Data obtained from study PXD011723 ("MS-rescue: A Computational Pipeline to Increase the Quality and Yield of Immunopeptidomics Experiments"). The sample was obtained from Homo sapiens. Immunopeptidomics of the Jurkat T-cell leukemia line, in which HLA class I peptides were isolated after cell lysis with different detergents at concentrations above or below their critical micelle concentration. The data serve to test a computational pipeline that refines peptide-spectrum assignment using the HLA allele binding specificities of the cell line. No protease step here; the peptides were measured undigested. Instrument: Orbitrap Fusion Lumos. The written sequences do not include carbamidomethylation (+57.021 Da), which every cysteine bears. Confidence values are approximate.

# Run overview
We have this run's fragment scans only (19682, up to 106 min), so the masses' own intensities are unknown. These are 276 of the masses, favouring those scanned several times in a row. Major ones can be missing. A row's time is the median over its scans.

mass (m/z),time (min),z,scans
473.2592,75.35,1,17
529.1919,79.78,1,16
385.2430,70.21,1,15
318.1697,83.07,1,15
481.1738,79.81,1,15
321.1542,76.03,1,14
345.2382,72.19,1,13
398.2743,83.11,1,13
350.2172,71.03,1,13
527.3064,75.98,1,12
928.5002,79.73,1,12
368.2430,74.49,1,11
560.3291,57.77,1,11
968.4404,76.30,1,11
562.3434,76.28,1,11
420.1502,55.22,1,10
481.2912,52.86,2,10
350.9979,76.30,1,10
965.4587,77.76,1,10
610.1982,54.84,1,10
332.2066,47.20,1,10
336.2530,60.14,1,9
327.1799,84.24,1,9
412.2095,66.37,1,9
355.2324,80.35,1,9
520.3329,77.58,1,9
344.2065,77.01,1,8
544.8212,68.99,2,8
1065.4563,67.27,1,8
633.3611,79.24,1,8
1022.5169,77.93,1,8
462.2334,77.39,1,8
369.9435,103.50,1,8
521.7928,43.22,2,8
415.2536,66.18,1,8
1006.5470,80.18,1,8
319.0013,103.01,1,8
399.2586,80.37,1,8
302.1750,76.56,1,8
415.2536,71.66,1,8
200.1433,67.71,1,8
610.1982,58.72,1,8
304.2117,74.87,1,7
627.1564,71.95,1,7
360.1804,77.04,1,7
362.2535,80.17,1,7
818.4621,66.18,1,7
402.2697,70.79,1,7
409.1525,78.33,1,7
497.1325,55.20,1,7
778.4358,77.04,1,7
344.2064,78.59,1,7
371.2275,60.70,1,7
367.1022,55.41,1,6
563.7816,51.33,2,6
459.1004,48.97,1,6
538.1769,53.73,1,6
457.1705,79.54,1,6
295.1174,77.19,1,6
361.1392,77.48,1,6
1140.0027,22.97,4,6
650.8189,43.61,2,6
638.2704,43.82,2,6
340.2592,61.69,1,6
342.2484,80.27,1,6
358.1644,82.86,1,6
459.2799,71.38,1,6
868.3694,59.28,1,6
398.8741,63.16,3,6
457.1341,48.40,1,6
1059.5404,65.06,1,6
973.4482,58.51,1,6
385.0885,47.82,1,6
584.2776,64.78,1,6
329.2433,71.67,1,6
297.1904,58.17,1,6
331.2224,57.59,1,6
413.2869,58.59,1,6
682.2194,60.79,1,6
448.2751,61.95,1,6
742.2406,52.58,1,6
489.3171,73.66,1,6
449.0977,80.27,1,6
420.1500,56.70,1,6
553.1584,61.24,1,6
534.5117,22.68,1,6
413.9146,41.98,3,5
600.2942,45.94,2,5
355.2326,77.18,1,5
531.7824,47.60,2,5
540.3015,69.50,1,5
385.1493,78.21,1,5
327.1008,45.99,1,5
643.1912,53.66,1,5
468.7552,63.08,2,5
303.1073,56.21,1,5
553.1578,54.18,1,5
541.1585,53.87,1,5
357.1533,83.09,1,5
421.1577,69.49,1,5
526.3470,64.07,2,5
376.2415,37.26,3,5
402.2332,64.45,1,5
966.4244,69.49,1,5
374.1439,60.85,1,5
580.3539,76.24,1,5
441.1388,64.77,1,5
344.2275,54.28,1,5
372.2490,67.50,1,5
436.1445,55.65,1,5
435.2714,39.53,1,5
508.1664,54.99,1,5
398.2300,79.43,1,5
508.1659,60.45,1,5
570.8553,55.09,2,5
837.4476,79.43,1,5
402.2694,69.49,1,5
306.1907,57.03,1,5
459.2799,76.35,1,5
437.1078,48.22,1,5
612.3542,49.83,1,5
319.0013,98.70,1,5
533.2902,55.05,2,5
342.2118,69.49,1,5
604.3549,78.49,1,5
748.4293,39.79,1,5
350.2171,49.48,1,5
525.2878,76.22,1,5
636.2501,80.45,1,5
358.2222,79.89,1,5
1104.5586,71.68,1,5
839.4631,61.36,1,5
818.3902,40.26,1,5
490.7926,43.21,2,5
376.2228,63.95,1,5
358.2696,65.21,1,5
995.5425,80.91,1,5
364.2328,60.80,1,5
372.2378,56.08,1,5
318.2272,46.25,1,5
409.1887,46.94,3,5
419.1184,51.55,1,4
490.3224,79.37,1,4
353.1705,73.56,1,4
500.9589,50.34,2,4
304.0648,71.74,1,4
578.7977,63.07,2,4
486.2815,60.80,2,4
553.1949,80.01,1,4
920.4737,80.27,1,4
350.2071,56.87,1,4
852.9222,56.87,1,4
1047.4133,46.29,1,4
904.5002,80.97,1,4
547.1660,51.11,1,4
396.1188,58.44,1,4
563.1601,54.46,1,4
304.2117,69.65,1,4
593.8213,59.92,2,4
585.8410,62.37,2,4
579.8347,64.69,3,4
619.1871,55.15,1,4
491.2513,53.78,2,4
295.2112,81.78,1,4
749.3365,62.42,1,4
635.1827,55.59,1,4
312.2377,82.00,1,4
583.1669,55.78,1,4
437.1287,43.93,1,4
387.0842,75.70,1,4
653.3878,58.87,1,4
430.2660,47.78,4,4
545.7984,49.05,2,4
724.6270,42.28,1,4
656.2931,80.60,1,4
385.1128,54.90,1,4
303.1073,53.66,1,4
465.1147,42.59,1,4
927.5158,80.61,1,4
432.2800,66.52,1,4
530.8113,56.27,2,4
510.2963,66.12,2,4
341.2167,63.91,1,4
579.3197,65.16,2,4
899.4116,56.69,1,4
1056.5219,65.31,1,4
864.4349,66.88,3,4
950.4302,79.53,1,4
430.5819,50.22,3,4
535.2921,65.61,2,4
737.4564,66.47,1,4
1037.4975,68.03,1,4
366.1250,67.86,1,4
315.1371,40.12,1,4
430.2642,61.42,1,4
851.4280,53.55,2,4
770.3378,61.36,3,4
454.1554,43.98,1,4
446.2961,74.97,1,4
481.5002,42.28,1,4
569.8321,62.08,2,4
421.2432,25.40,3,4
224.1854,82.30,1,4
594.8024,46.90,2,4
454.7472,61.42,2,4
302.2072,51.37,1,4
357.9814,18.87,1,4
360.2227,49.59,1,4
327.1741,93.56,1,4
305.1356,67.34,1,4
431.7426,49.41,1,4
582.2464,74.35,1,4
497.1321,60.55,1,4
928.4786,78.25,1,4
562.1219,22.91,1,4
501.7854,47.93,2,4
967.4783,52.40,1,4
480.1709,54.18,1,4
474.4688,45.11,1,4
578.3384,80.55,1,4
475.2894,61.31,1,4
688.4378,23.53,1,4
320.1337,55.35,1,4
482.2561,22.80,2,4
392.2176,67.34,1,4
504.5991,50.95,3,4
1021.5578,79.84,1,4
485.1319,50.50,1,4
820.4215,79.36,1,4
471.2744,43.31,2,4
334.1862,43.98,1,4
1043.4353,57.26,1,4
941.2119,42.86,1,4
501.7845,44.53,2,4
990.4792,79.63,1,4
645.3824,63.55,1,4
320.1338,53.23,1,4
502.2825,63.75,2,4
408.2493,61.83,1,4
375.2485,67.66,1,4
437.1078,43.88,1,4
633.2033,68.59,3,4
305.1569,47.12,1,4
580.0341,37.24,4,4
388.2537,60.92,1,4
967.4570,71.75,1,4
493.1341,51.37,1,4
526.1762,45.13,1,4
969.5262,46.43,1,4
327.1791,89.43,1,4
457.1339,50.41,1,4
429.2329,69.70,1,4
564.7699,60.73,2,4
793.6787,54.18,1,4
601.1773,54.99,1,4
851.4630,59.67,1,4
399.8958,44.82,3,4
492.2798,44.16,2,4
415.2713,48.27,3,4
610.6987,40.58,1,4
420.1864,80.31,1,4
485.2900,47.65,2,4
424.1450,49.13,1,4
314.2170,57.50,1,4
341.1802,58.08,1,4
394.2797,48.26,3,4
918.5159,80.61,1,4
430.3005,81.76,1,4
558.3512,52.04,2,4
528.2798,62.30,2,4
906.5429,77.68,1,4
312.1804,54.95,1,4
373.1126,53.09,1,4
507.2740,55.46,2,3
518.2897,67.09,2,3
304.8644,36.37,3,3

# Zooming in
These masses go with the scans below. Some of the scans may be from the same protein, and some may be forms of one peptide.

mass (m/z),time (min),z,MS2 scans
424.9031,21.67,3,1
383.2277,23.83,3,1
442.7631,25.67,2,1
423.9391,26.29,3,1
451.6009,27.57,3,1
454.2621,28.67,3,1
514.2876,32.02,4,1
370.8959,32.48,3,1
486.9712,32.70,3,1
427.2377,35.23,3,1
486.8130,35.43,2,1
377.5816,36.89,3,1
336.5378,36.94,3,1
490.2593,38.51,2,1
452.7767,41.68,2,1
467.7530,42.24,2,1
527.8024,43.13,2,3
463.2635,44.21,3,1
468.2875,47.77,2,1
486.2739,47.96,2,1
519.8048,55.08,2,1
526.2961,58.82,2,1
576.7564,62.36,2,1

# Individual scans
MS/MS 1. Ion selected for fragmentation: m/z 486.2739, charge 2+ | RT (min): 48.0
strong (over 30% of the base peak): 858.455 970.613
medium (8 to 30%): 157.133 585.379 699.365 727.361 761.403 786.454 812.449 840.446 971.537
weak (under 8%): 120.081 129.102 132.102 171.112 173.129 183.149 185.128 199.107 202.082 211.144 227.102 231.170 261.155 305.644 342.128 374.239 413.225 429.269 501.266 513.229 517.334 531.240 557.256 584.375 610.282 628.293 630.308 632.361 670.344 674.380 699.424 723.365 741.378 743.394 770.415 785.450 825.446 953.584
Proposed peptides:
1) LPEDSKAVL (99%)
Annotation: 858.46 y8, 971.54 precursor, 761.40 y7, 812.45 a8, 840.45 b8, 632.36 y6, 628.29 int. PEDSKA, 183.15 a2, 211.14 b2, 557.26 int. PEDSK, 741.38 b7, 227.10 int. PE, 132.10 y1, 723.37 b7-H2O, 231.17 y2, 517.33 y5, 670.34 b6, 743.39 y7-H2O, 199.11 int. PE-CO, 342.13 int. PED, 171.11 int. AV

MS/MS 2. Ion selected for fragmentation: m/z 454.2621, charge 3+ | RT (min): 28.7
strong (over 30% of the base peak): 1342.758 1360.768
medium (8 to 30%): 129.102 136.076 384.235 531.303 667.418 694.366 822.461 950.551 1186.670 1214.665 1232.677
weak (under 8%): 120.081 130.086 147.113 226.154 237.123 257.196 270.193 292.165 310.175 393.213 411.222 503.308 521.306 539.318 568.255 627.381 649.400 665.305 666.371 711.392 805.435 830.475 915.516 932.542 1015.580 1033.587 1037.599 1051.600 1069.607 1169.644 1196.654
Proposed peptides:
1) RINFYKKTYK (99%)
Annotation: 1360.77 precursor, 129.10 y1-H2O, 531.30 b4, 1214.67 b9, 136.08 imm(Y), 384.24 b3, 1186.67 y9-H2O, 694.37 b5, 667.42 y5, 822.46 b6, 950.55 b7, 503.31 a4, 539.32 y4, 1051.60 b8, 120.08 imm(F), 411.22 y3, 147.11 y1, 666.37 a5, 130.09 y1-NH3, 932.54 b7-H2O, 1196.65 b9-H2O, 521.31 y4-H2O, 830.48 y6, 649.40 y5-H2O, 310.18 y2, 1033.59 b8-H2O, 393.21 y3-H2O, 292.17 y2-H2O, 270.19 b2, 257.20 int. KK, 805.44 b6-NH3

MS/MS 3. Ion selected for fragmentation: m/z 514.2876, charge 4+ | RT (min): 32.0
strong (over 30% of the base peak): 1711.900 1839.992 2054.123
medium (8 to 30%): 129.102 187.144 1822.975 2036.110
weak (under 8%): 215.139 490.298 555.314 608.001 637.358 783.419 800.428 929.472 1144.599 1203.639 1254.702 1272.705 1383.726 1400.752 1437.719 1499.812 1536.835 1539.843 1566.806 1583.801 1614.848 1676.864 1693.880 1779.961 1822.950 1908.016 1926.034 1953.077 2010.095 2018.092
Proposed peptides:
1) TIKPDVQKSKEYFSKQK (99%)
Annotation: 2054.12 precursor, 1839.99 y15, 1711.90 y14, 1822.98 y15-NH3, 187.14 a2, 129.10 y1-H2O, 1499.81 y12, 1272.71 y10, 1693.88 y14-H2O, 1144.60 y9, 800.43 y6, 1614.85 y13, 490.30 y4, 1383.73 y11-NH3, 555.31 b5, 1400.75 y11, 215.14 b2, 1953.08 y16, 1908.02 b16, 1779.96 b15, 929.47 y7, 1254.70 b11

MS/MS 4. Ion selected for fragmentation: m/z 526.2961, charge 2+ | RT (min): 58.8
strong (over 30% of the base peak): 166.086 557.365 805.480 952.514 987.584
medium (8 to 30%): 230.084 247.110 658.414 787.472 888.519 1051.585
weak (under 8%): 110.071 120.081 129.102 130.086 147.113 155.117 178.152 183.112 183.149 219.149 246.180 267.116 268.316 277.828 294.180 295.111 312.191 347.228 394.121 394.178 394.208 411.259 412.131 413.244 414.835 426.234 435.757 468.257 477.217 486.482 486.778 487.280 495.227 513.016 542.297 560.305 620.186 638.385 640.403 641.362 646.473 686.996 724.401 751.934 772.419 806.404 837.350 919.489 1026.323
Proposed peptides:
1) VM(+15.99)FTPLTVK (99%)
Annotation: 805.48 y7, 952.51 y8, 557.37 y5, 888.52 y8-CH4SO, 658.41 y6, 247.11 b2, 1051.59 precursor, 787.47 y7-H2O, 120.08 imm(F), 147.11 y1, 129.10 y1-H2O, 183.11 b2-CH4SO, 347.23 y3, 246.18 y2, 394.18 b3, 641.36 b6-CH4SO, 295.11 int. M(+15.99)F, 294.18 int. TPL-H2O, 495.23 b4, 312.19 int. TPL, 640.40 y6-H2O, 806.40 b7, 267.12 int. M(+15.99)F-CO, 130.09 y1-NH3, 411.26 int. PLTV, 477.22 b4-H2O

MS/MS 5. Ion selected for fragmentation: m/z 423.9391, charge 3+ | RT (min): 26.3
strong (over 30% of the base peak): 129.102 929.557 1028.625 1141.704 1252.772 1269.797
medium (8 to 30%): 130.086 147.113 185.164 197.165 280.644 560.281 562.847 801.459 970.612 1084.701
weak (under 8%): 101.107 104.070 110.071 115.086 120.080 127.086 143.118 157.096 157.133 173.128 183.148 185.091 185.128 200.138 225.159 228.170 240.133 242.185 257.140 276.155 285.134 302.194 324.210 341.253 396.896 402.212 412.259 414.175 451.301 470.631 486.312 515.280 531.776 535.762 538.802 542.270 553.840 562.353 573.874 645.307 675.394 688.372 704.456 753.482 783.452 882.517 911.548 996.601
Proposed peptides:
1) KIVKLKHFEK (99%)
Annotation: 129.10 y1-H2O, 1141.70 y9, 1269.80 precursor, 929.56 y7, 1028.63 y8, 801.46 y6, 560.28 y4, 562.85 y9-NH3²⁺, 147.11 y1, 130.09 y1-NH3, 280.64 y4²⁺, 783.45 y6-H2O, 110.07 imm(H), 688.37 y5, 562.35 b9²⁺, 276.16 y2, 225.16 b2-NH3, 542.27 y4-H2O, 414.18 int. HFE, 120.08 imm(F), 911.55 y7-H2O, 242.19 b2, 553.84 b9-NH3²⁺, 101.11 a1, 341.25 b3

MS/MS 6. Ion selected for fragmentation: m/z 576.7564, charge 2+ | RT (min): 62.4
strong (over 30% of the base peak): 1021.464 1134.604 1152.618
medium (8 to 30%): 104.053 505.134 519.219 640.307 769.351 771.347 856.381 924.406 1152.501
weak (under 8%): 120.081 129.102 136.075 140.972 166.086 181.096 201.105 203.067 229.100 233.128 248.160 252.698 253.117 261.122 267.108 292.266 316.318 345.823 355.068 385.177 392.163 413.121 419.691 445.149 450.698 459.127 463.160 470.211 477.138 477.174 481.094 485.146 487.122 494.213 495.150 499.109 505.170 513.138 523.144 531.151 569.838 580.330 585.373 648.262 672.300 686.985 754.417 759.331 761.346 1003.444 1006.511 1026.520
Proposed peptides:
1) MPYLEHESF (99%)
Annotation: 1021.46 y8, 924.41 y7, 1152.50 precursor, 104.05 imm(M), 769.35 int. PYLEHE, 519.22 y4, 640.31 int. PYLEH, 771.35 b6, 761.35 y6, 253.12 y2, 648.26 y5, 120.08 imm(F), 166.09 y1, 494.21 b8²⁺, 136.08 imm(Y), 392.16 b3, 233.13 int. PY-CO, 450.70 b7²⁺, 267.11 int. EH, 201.11 a2, 229.10 b2, 1003.44 y8-H2O, 261.12 int. PY

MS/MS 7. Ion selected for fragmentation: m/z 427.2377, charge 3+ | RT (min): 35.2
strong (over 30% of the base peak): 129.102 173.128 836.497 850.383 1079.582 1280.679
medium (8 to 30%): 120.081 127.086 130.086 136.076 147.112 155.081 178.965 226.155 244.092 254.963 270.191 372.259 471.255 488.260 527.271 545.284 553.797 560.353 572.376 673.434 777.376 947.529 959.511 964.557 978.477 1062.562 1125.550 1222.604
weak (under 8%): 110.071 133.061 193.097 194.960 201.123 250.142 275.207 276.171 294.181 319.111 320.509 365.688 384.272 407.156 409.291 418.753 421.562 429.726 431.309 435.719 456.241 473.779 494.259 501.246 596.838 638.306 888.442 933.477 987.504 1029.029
Proposed peptides:
1) SIDQYIERKK (99%)
Annotation: 1079.58 y8, 173.13 a2, 129.10 y1-H2O, 836.50 y6, 136.08 imm(Y), 947.53 y7-NH3, 673.43 y5, 244.09 int. DQ, 130.09 y1-NH3, 1062.56 y8-NH3, 147.11 y1, 560.35 y4, 964.56 y7, 431.31 y3, 201.12 b2, 418.75 y6²⁺, 596.84 y9²⁺, 407.16 int. DQY, 421.56 precursor-NH3³⁺, 473.78 y7-H2O²⁺, 275.21 y2
Likely also present: GPFKPDHYRY, charge 3, m/z 427.21; its peaks: 155.08 b2, 501.25 y3, 638.31 y4, 850.38 y6, 978.48 y7, 1125.55 y8, 1222.60 y9

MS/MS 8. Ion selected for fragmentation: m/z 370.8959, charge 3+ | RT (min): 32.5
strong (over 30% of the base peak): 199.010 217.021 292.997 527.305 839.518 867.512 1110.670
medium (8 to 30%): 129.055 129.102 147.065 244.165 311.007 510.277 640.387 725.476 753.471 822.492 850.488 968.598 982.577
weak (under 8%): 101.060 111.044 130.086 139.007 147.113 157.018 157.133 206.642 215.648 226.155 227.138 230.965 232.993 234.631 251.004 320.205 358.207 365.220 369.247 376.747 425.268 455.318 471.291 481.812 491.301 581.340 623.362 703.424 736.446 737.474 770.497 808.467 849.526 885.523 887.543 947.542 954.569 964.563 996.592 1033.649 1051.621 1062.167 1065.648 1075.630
Proposed peptides:
1) RVRDLLNPK (99%)
Annotation: 867.51 b7, 1110.67 precursor, 839.52 a7, 527.31 b4, 753.47 b6, 725.48 a6, 850.49 b7-NH3, 640.39 b5, 244.17 y2, 510.28 b4-NH3, 129.10 y1-H2O, 623.36 b5-NH3, 147.11 y1, 736.45 b6-NH3, 226.16 y2-H2O, 964.56 b8, 130.09 y1-NH3, 365.22 precursor-NH3³⁺, 358.21 y3, 947.54 b8-NH3, 206.64 b3²⁺, 954.57 y8, 227.14 y2-NH3, 471.29 y4

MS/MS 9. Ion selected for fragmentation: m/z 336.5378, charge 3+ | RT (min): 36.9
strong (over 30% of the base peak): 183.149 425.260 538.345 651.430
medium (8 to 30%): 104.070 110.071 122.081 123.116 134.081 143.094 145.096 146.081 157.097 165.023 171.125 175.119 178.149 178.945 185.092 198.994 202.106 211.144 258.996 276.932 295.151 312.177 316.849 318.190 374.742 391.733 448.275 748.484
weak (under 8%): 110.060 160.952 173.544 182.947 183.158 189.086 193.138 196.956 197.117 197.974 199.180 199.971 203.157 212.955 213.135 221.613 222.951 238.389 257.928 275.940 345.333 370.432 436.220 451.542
Proposed peptides:
1) ATSPIIIHR (99%)
Annotation: 538.35 y4, 651.43 y5, 183.15 int. PI-CO, 425.26 y3, 175.12 y1, 145.10 a2, 312.18 y2, 374.74 y6²⁺, 110.07 imm(H), 748.48 y6, 157.10 int. SP-CO, 185.09 int. SP, 211.14 int. PI, 295.15 y2-NH3, 189.09 int. TS, 213.14 y3²⁺

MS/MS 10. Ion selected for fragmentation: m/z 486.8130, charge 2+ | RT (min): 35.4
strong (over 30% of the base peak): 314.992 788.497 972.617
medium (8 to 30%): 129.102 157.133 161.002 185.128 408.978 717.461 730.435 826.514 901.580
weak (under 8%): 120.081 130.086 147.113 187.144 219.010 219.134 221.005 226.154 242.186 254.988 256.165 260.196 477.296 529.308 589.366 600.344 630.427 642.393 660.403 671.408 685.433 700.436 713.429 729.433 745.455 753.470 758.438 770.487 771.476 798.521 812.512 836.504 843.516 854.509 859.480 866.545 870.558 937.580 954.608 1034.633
Proposed peptides:
1) ALASTRILK (99%)
Annotation: 972.62 precursor, 788.50 y7, 157.13 a2, 717.46 y6, 901.58 y8, 129.10 y1-H2O, 185.13 b2, 826.51 b8, 147.11 y1, 713.43 b7, 630.43 y5, 771.48 y7-NH3, 770.49 y7-H2O, 256.17 b3, 798.52 a8, 600.34 b6, 130.09 y1-NH3, 260.20 y2, 685.43 a7, 700.44 y6-NH3, 242.19 y2-H2O

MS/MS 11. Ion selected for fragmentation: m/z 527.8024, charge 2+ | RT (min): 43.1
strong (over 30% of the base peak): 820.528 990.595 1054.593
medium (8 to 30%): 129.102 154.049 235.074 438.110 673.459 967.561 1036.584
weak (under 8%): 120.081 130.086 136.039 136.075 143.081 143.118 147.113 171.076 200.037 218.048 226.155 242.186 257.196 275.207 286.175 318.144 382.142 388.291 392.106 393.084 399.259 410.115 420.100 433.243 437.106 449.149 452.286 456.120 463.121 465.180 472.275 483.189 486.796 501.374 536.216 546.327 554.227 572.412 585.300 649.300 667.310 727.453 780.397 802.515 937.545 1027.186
Proposed peptides:
1) SM(+15.99)FTAILKK (99%)
Annotation: 1054.59 precursor, 820.53 y7, 673.46 y6, 235.07 b2, 129.10 y1-H2O, 967.56 y8, 572.41 y5, 275.21 y2, 147.11 y1, 171.08 b2-CH4SO, 388.29 y3, 802.52 y7-H2O, 382.14 b3, 433.24 int. FTAI, 130.09 y1-NH3, 501.37 y4, 536.22 b5-H2O, 554.23 b5, 667.31 b6, 120.08 imm(F), 649.30 b6-H2O, 318.14 b3-CH4SO, 483.19 b4, 286.18 int. TAI, 780.40 b7, 257.20 y2-H2O, 465.18 b4-H2O, 399.26 int. TAIL

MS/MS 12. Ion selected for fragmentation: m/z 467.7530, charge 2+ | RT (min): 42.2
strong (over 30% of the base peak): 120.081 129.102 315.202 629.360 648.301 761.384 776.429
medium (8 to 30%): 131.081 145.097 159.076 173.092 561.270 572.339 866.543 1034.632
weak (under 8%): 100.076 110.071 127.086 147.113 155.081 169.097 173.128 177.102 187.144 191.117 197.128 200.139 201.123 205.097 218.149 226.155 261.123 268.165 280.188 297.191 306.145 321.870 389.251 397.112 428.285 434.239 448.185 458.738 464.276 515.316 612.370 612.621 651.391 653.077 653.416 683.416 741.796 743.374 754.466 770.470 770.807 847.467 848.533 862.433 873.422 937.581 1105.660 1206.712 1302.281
Proposed peptides:
1) SAFGGSLPAK (99%)
Annotation: 629.36 y7, 776.43 y8, 120.08 imm(F), 315.20 y3, 129.10 y1-H2O, 131.08 a2, 572.34 y6, 159.08 b2, 205.10 int. FG, 147.11 y1, 177.10 int. FG-CO, 428.29 y4, 297.19 y3-H2O, 515.32 y5, 306.15 b3, 218.15 y2, 847.47 y9, 169.10 int. PA, 200.14 y2-H2O, 201.12 y2-NH3

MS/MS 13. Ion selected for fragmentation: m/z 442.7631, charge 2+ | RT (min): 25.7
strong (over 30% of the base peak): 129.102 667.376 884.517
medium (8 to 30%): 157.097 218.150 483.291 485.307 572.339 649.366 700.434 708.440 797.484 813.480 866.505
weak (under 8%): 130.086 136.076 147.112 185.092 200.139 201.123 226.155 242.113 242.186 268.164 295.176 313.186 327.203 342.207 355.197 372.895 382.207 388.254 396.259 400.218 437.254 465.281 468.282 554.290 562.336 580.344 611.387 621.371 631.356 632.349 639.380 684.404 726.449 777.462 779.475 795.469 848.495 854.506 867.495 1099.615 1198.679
Proposed peptides:
1) SPKSPGLKA (99%)
Annotation: 884.52 precursor, 667.38 b7, 797.48 y8, 700.43 y7, 572.34 y6, 218.15 y2, 485.31 y5, 649.37 b7-H2O, 157.10 a2, 226.16 int. PK, 185.09 b2, 554.29 b6, 400.22 b4, 580.34 int. PKSPGL, 795.47 b8, 313.19 b3, 355.20 int. SPGL, 639.38 a7, 779.48 y8-H2O, 396.26 int. PGLK, 295.18 b3-H2O, 268.16 int. PGL, 201.12 y2-NH3, 382.21 b4-H2O, 342.21 y7-NH3²⁺, 242.19 int. LK, 777.46 b8-H2O, 200.14 y2-H2O, 388.25 y4, 242.11 int. SPG, 468.28 y5-NH3

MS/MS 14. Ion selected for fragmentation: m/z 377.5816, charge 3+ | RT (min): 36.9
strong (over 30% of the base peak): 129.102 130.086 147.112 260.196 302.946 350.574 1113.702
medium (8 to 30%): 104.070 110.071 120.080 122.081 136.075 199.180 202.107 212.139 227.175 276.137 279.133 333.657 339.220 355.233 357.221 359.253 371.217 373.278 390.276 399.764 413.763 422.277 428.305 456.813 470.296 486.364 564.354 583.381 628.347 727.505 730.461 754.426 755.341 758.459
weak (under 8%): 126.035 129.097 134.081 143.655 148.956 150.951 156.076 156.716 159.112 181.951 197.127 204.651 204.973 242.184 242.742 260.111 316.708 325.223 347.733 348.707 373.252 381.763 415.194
Proposed peptides:
1) KM(+15.99)KLQLILK (99%)
Annotation: 129.10 y1-H2O, 147.11 y1, 130.09 y1-NH3, 260.20 y2, 730.46 a6, 758.46 b6, 727.51 y6, 628.35 b5-NH3, 373.28 y3, 276.14 b2, 371.22 b6-NH3²⁺, 212.14 b2-CH4SO, 428.31 y7²⁺, 355.23 int. LQL, 486.36 y4, 242.18 y2-H2O

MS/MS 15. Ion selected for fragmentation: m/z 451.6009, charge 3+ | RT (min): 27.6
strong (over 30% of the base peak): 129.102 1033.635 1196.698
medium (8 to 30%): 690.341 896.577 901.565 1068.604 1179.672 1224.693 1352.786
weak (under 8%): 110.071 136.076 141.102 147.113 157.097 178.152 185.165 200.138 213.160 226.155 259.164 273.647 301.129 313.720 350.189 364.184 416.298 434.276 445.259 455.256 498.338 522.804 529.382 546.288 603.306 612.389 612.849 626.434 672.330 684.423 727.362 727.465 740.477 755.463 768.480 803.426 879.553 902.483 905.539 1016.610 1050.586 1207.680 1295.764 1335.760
Proposed peptides:
1) GVYHRNPLIRK (99%)
Annotation: 1196.70 y9, 129.10 a2, 1033.64 y8, 1352.79 precursor, 1179.67 y9-NH3, 896.58 y7, 136.08 imm(Y), 1016.61 y8-NH3, 1295.76 y10, 626.43 y5, 416.30 y3, 157.10 b2, 364.18 b6²⁺, 313.72 y5²⁺, 147.11 y1, 1050.59 b9, 727.36 b6, 200.14 y3-NH3²⁺, 740.48 y6, 110.07 imm(H), 529.38 y4, 879.55 y7-NH3, 301.13 int. YH

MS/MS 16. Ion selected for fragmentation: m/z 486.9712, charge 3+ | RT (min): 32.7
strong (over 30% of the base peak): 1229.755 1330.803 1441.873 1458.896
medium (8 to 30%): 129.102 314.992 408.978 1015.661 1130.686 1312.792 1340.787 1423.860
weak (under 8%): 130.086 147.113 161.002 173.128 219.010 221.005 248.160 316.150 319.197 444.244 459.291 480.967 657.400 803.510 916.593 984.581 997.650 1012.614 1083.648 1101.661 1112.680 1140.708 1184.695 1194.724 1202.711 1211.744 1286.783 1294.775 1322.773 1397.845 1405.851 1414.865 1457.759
Proposed peptides:
1) KTVDVLSRKLATK (99%)
Annotation: 1458.90 precursor, 1330.80 y12, 1229.76 y11, 1312.79 b12, 1130.69 y10, 129.10 y1-H2O, 1015.66 y9, 480.97 precursor-H2O³⁺, 1211.74 b11, 1294.78 b12-H2O, 916.59 y8, 147.11 y1, 803.51 y7, 248.16 y2, 1112.68 y10-H2O, 130.09 y1-NH3, 997.65 y9-H2O, 1140.71 b10, 316.15 int. TVD, 1194.72 b11-NH3, 444.24 b4, 319.20 y3

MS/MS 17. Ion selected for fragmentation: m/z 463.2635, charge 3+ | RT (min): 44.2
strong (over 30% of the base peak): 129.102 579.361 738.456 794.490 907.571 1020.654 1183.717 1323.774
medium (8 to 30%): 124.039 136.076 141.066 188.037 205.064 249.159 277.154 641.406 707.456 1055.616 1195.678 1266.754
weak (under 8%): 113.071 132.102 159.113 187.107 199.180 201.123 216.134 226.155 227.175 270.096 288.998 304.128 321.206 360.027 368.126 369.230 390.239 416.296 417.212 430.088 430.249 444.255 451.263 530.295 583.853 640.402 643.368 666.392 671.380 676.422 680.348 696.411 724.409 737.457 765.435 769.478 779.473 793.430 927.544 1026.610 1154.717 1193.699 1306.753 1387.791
Proposed peptides:
1) GM(+15.99)YLISKYIRK (99%)
Annotation: 1183.72 y9, 794.49 y6, 907.57 y7, 129.10 y1-H2O, 579.36 y4, 1020.65 y8, 1266.75 y10-CH4SO, 249.16 int. YL-CO, 277.15 int. YL, 707.46 y5, 136.08 imm(Y), 205.06 b2, 141.07 b2-CH4SO, 416.30 y3, 368.13 b3, 216.13 int. SK, 390.24 int. YLI, 417.21 b4-CH4SO, 199.18 int. LI-CO, 201.12 int. IS, 583.85 y9-NH3²⁺, 530.30 b5-CH4SO, 444.26 y10³⁺, 227.18 int. LI, 304.13 b3-CH4SO

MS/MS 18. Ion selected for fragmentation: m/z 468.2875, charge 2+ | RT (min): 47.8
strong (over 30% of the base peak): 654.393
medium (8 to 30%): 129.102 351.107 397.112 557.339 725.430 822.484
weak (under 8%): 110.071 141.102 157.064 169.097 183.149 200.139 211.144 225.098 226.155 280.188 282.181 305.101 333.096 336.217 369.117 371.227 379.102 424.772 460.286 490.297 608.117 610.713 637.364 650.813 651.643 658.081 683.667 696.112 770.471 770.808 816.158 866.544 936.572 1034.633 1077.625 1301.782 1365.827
Proposed peptides:
1) LPAPPARTL (99%)
Annotation: 654.39 y6, 725.43 y7, 822.48 y8, 557.34 y5, 211.14 b2, 169.10 int. PA, 141.10 int. PA-CO, 183.15 a2, 282.18 b3, 460.29 y4, 637.36 y6-NH3

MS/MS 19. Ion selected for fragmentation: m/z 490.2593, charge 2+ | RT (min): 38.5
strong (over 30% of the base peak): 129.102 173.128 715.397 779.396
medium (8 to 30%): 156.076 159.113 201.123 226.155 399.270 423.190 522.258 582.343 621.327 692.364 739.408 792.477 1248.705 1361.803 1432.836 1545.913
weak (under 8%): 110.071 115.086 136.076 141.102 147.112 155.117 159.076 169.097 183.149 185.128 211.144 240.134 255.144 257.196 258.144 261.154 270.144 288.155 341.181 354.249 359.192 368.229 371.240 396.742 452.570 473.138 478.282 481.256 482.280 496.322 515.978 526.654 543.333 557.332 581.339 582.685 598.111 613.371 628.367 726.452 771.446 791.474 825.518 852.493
Proposed peptides:
1) SISAVVM(+15.99)EK (99%)
Annotation: 779.40 y7, 129.10 y1-H2O, 173.13 a2, 715.40 y7-CH4SO, 201.12 b2, 522.26 y4, 621.33 y5, 692.36 y6, 423.19 y3, 258.14 y2-H2O, 481.26 precursor-H2O²⁺, 359.19 b4, 288.16 b3, 628.37 y6-CH4SO, 557.33 b6, 270.14 b3-H2O, 147.11 y1, 159.08 int. SA, 341.18 b4-H2O

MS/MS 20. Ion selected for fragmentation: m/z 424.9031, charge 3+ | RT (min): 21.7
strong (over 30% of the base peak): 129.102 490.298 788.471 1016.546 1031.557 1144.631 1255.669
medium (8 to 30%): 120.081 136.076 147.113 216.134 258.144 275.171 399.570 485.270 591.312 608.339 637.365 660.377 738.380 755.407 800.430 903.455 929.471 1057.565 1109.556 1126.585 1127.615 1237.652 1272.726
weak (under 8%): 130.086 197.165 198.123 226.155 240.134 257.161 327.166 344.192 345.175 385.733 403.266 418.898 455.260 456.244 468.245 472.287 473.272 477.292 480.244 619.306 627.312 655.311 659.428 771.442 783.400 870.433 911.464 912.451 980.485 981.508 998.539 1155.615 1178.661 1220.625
Relative to scan 3, this peptide measures about 781.43 Da lighter. The peaks in common include scan 3's y4, y6 and y7. Shifted by that mass: that scan's b11 to 473.27 (b4 here), b16 to 1126.59 (b9 here).
Proposed peptides:
1) KSKEYFSKQK (99%)
Annotation: 129.10 y1-H2O, 490.30 y4, 637.37 y5, 929.47 y7, 216.13 b2, 800.43 y6, 1126.59 b9, 755.41 a6, 120.08 imm(F), 258.14 y2-NH3, 136.08 imm(Y), 1057.57 y8, 1109.56 b9-NH3, 275.17 y2, 147.11 y1, 130.09 y1-NH3, 870.43 b7, 257.16 y2-H2O, 345.18 int. SKE, 981.51 b8-NH3, 619.31 b5-NH3, 327.17 int. SKE-H2O, 473.27 b4, 403.27 y3, 911.46 y7-H2O, 783.40 b6, 912.45 y7-NH3, 344.19 int. SKQ, 455.26 b4-H2O, 456.24 b4-NH3, 198.12 b2-H2O, 472.29 y4-H2O, 418.90 precursor-H2O³⁺

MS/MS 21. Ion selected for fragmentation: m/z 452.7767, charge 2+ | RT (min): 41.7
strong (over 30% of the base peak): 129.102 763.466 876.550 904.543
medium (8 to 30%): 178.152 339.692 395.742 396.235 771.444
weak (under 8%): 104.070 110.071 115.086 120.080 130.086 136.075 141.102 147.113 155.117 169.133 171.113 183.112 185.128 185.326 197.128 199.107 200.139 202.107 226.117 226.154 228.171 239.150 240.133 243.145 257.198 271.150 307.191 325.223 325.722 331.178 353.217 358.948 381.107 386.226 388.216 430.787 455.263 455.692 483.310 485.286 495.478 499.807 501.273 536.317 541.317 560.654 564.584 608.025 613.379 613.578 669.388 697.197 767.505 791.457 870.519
Proposed peptides: no peptide assigned

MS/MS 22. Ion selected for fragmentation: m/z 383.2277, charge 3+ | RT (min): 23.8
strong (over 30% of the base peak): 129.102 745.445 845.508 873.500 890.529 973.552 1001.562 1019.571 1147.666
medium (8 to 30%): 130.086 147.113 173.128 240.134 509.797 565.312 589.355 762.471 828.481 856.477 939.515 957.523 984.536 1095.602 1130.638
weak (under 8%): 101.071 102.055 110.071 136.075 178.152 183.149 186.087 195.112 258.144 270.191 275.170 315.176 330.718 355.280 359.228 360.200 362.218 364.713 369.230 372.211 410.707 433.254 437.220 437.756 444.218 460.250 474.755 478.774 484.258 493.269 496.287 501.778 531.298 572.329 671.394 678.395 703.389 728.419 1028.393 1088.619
Proposed peptides:
1) RIYRVGQQK (99%)
Annotation: 1147.67 precursor, 873.50 b7, 845.51 a7, 1001.56 b8, 129.10 y1-H2O, 745.45 b6, 984.54 b8-NH3, 856.48 b7-NH3, 589.36 b4, 147.11 y1, 130.09 y1-NH3, 572.33 b4-NH3, 270.19 b2, 101.07 imm(Q), 728.42 b6-NH3, 258.14 y2-NH3, 671.39 b5-NH3, 433.25 b3, 496.29 y8²⁺, 460.25 y4, 136.08 imm(Y), 275.17 y2, 364.71 b6-NH3²⁺

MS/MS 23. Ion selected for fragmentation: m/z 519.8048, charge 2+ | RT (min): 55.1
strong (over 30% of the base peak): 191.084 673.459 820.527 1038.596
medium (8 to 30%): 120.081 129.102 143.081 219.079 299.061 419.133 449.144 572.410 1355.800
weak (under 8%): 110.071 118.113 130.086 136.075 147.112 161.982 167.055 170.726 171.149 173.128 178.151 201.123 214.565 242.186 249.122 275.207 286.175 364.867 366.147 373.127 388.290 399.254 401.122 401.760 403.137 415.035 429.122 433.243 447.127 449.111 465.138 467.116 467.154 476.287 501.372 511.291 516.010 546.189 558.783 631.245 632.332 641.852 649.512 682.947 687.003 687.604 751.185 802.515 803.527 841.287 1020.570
Relative to scan 11, the neutral mass is about 16.00 Da lighter. Recurring here: scan 11's y1, y2, y3, y4, y5, y6 and y7. Shifted by that mass: that scan's b2 to 219.08, b3 to 366.15.
Proposed peptides:
1) SMFTAILKK (99%)
Annotation: 820.53 y7, 1038.60 precursor, 673.46 y6, 191.08 a2, 219.08 b2, 129.10 y1-H2O, 572.41 y5, 120.08 imm(F), 275.21 y2, 147.11 y1, 476.29 y8²⁺, 433.24 int. FTAI, 242.19 int. LK, 366.15 b3, 401.76 y7-H2O²⁺, 501.37 y4, 286.18 int. TAI, 802.52 y7-H2O, 388.29 y3, 249.12 int. FT, 511.29 precursor-NH3²⁺, 130.09 y1-NH3

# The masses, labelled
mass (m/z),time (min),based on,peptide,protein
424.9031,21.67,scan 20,KSKEYFSKQK,PRDX1
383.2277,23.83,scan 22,RIYRVGQQK,TTF2
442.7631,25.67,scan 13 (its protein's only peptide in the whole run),SPKSPGLKA,RCSD1 (rests on one peptide)
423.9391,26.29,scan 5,KIVKLKHFEK,NOP58
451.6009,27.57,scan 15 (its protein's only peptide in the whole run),GVYHRNPLIRK,TOGARAM2 (rests on one peptide)
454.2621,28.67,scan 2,RINFYKKTYK,NUSAP1
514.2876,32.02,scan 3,TIKPDVQKSKEYFSKQK,PRDX1
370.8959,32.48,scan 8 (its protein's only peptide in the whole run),RVRDLLNPK,KIF1B (or a close relative) (rests on one peptide)
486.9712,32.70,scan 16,KTVDVLSRKLATK,CDC7
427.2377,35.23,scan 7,SIDQYIERKK,NUSAP1
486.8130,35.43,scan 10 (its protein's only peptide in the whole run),ALASTRILK,GLIPR2 (rests on one peptide)
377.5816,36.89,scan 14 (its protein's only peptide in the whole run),KM(+15.99)KLQLILK,EDRF1 (rests on one peptide)
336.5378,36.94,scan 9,ATSPIIIHR,ORC3
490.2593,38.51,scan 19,SISAVVM(+15.99)EK,BLTP1
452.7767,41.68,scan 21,unlabelled,-
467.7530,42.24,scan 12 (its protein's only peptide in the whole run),SAFGGSLPAK,HAUS6 (rests on one peptide)
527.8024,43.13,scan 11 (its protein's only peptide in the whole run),SM(+15.99)FTAILKK,LRBA (rests on one peptide)
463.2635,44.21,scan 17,GM(+15.99)YLISKYIRK,ASNS
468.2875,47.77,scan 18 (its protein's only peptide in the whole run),LPAPPARTL,HCN3 (rests on one peptide)
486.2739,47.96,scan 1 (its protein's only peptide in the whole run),LPEDSKAVL,JRK (rests on one peptide)
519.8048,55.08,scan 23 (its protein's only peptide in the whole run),SMFTAILKK,LRBA (rests on one peptide)
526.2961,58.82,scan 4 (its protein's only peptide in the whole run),VM(+15.99)FTPLTVK,EIF3F (rests on one peptide)
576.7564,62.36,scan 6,MPYLEHESF,CDC7

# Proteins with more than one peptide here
- Scans 2 and 7: 2 peptides of Nucleolar and spindle-associated protein 1 (NUSAP1, Q9BXS6). These scans cover residues 198-207 and 395-404 of its 441 residues.
- Scans 3 and 20: 2 peptides of Peroxiredoxin-1 (PRDX1, Q06830). These scans cover residues 183-199 of its 199 residues.
- Scans 6 and 16: 2 peptides of Cell division cycle 7-related protein kinase (CDC7, O00311). These scans cover residues 134-142 and 312-324 of its 574 residues.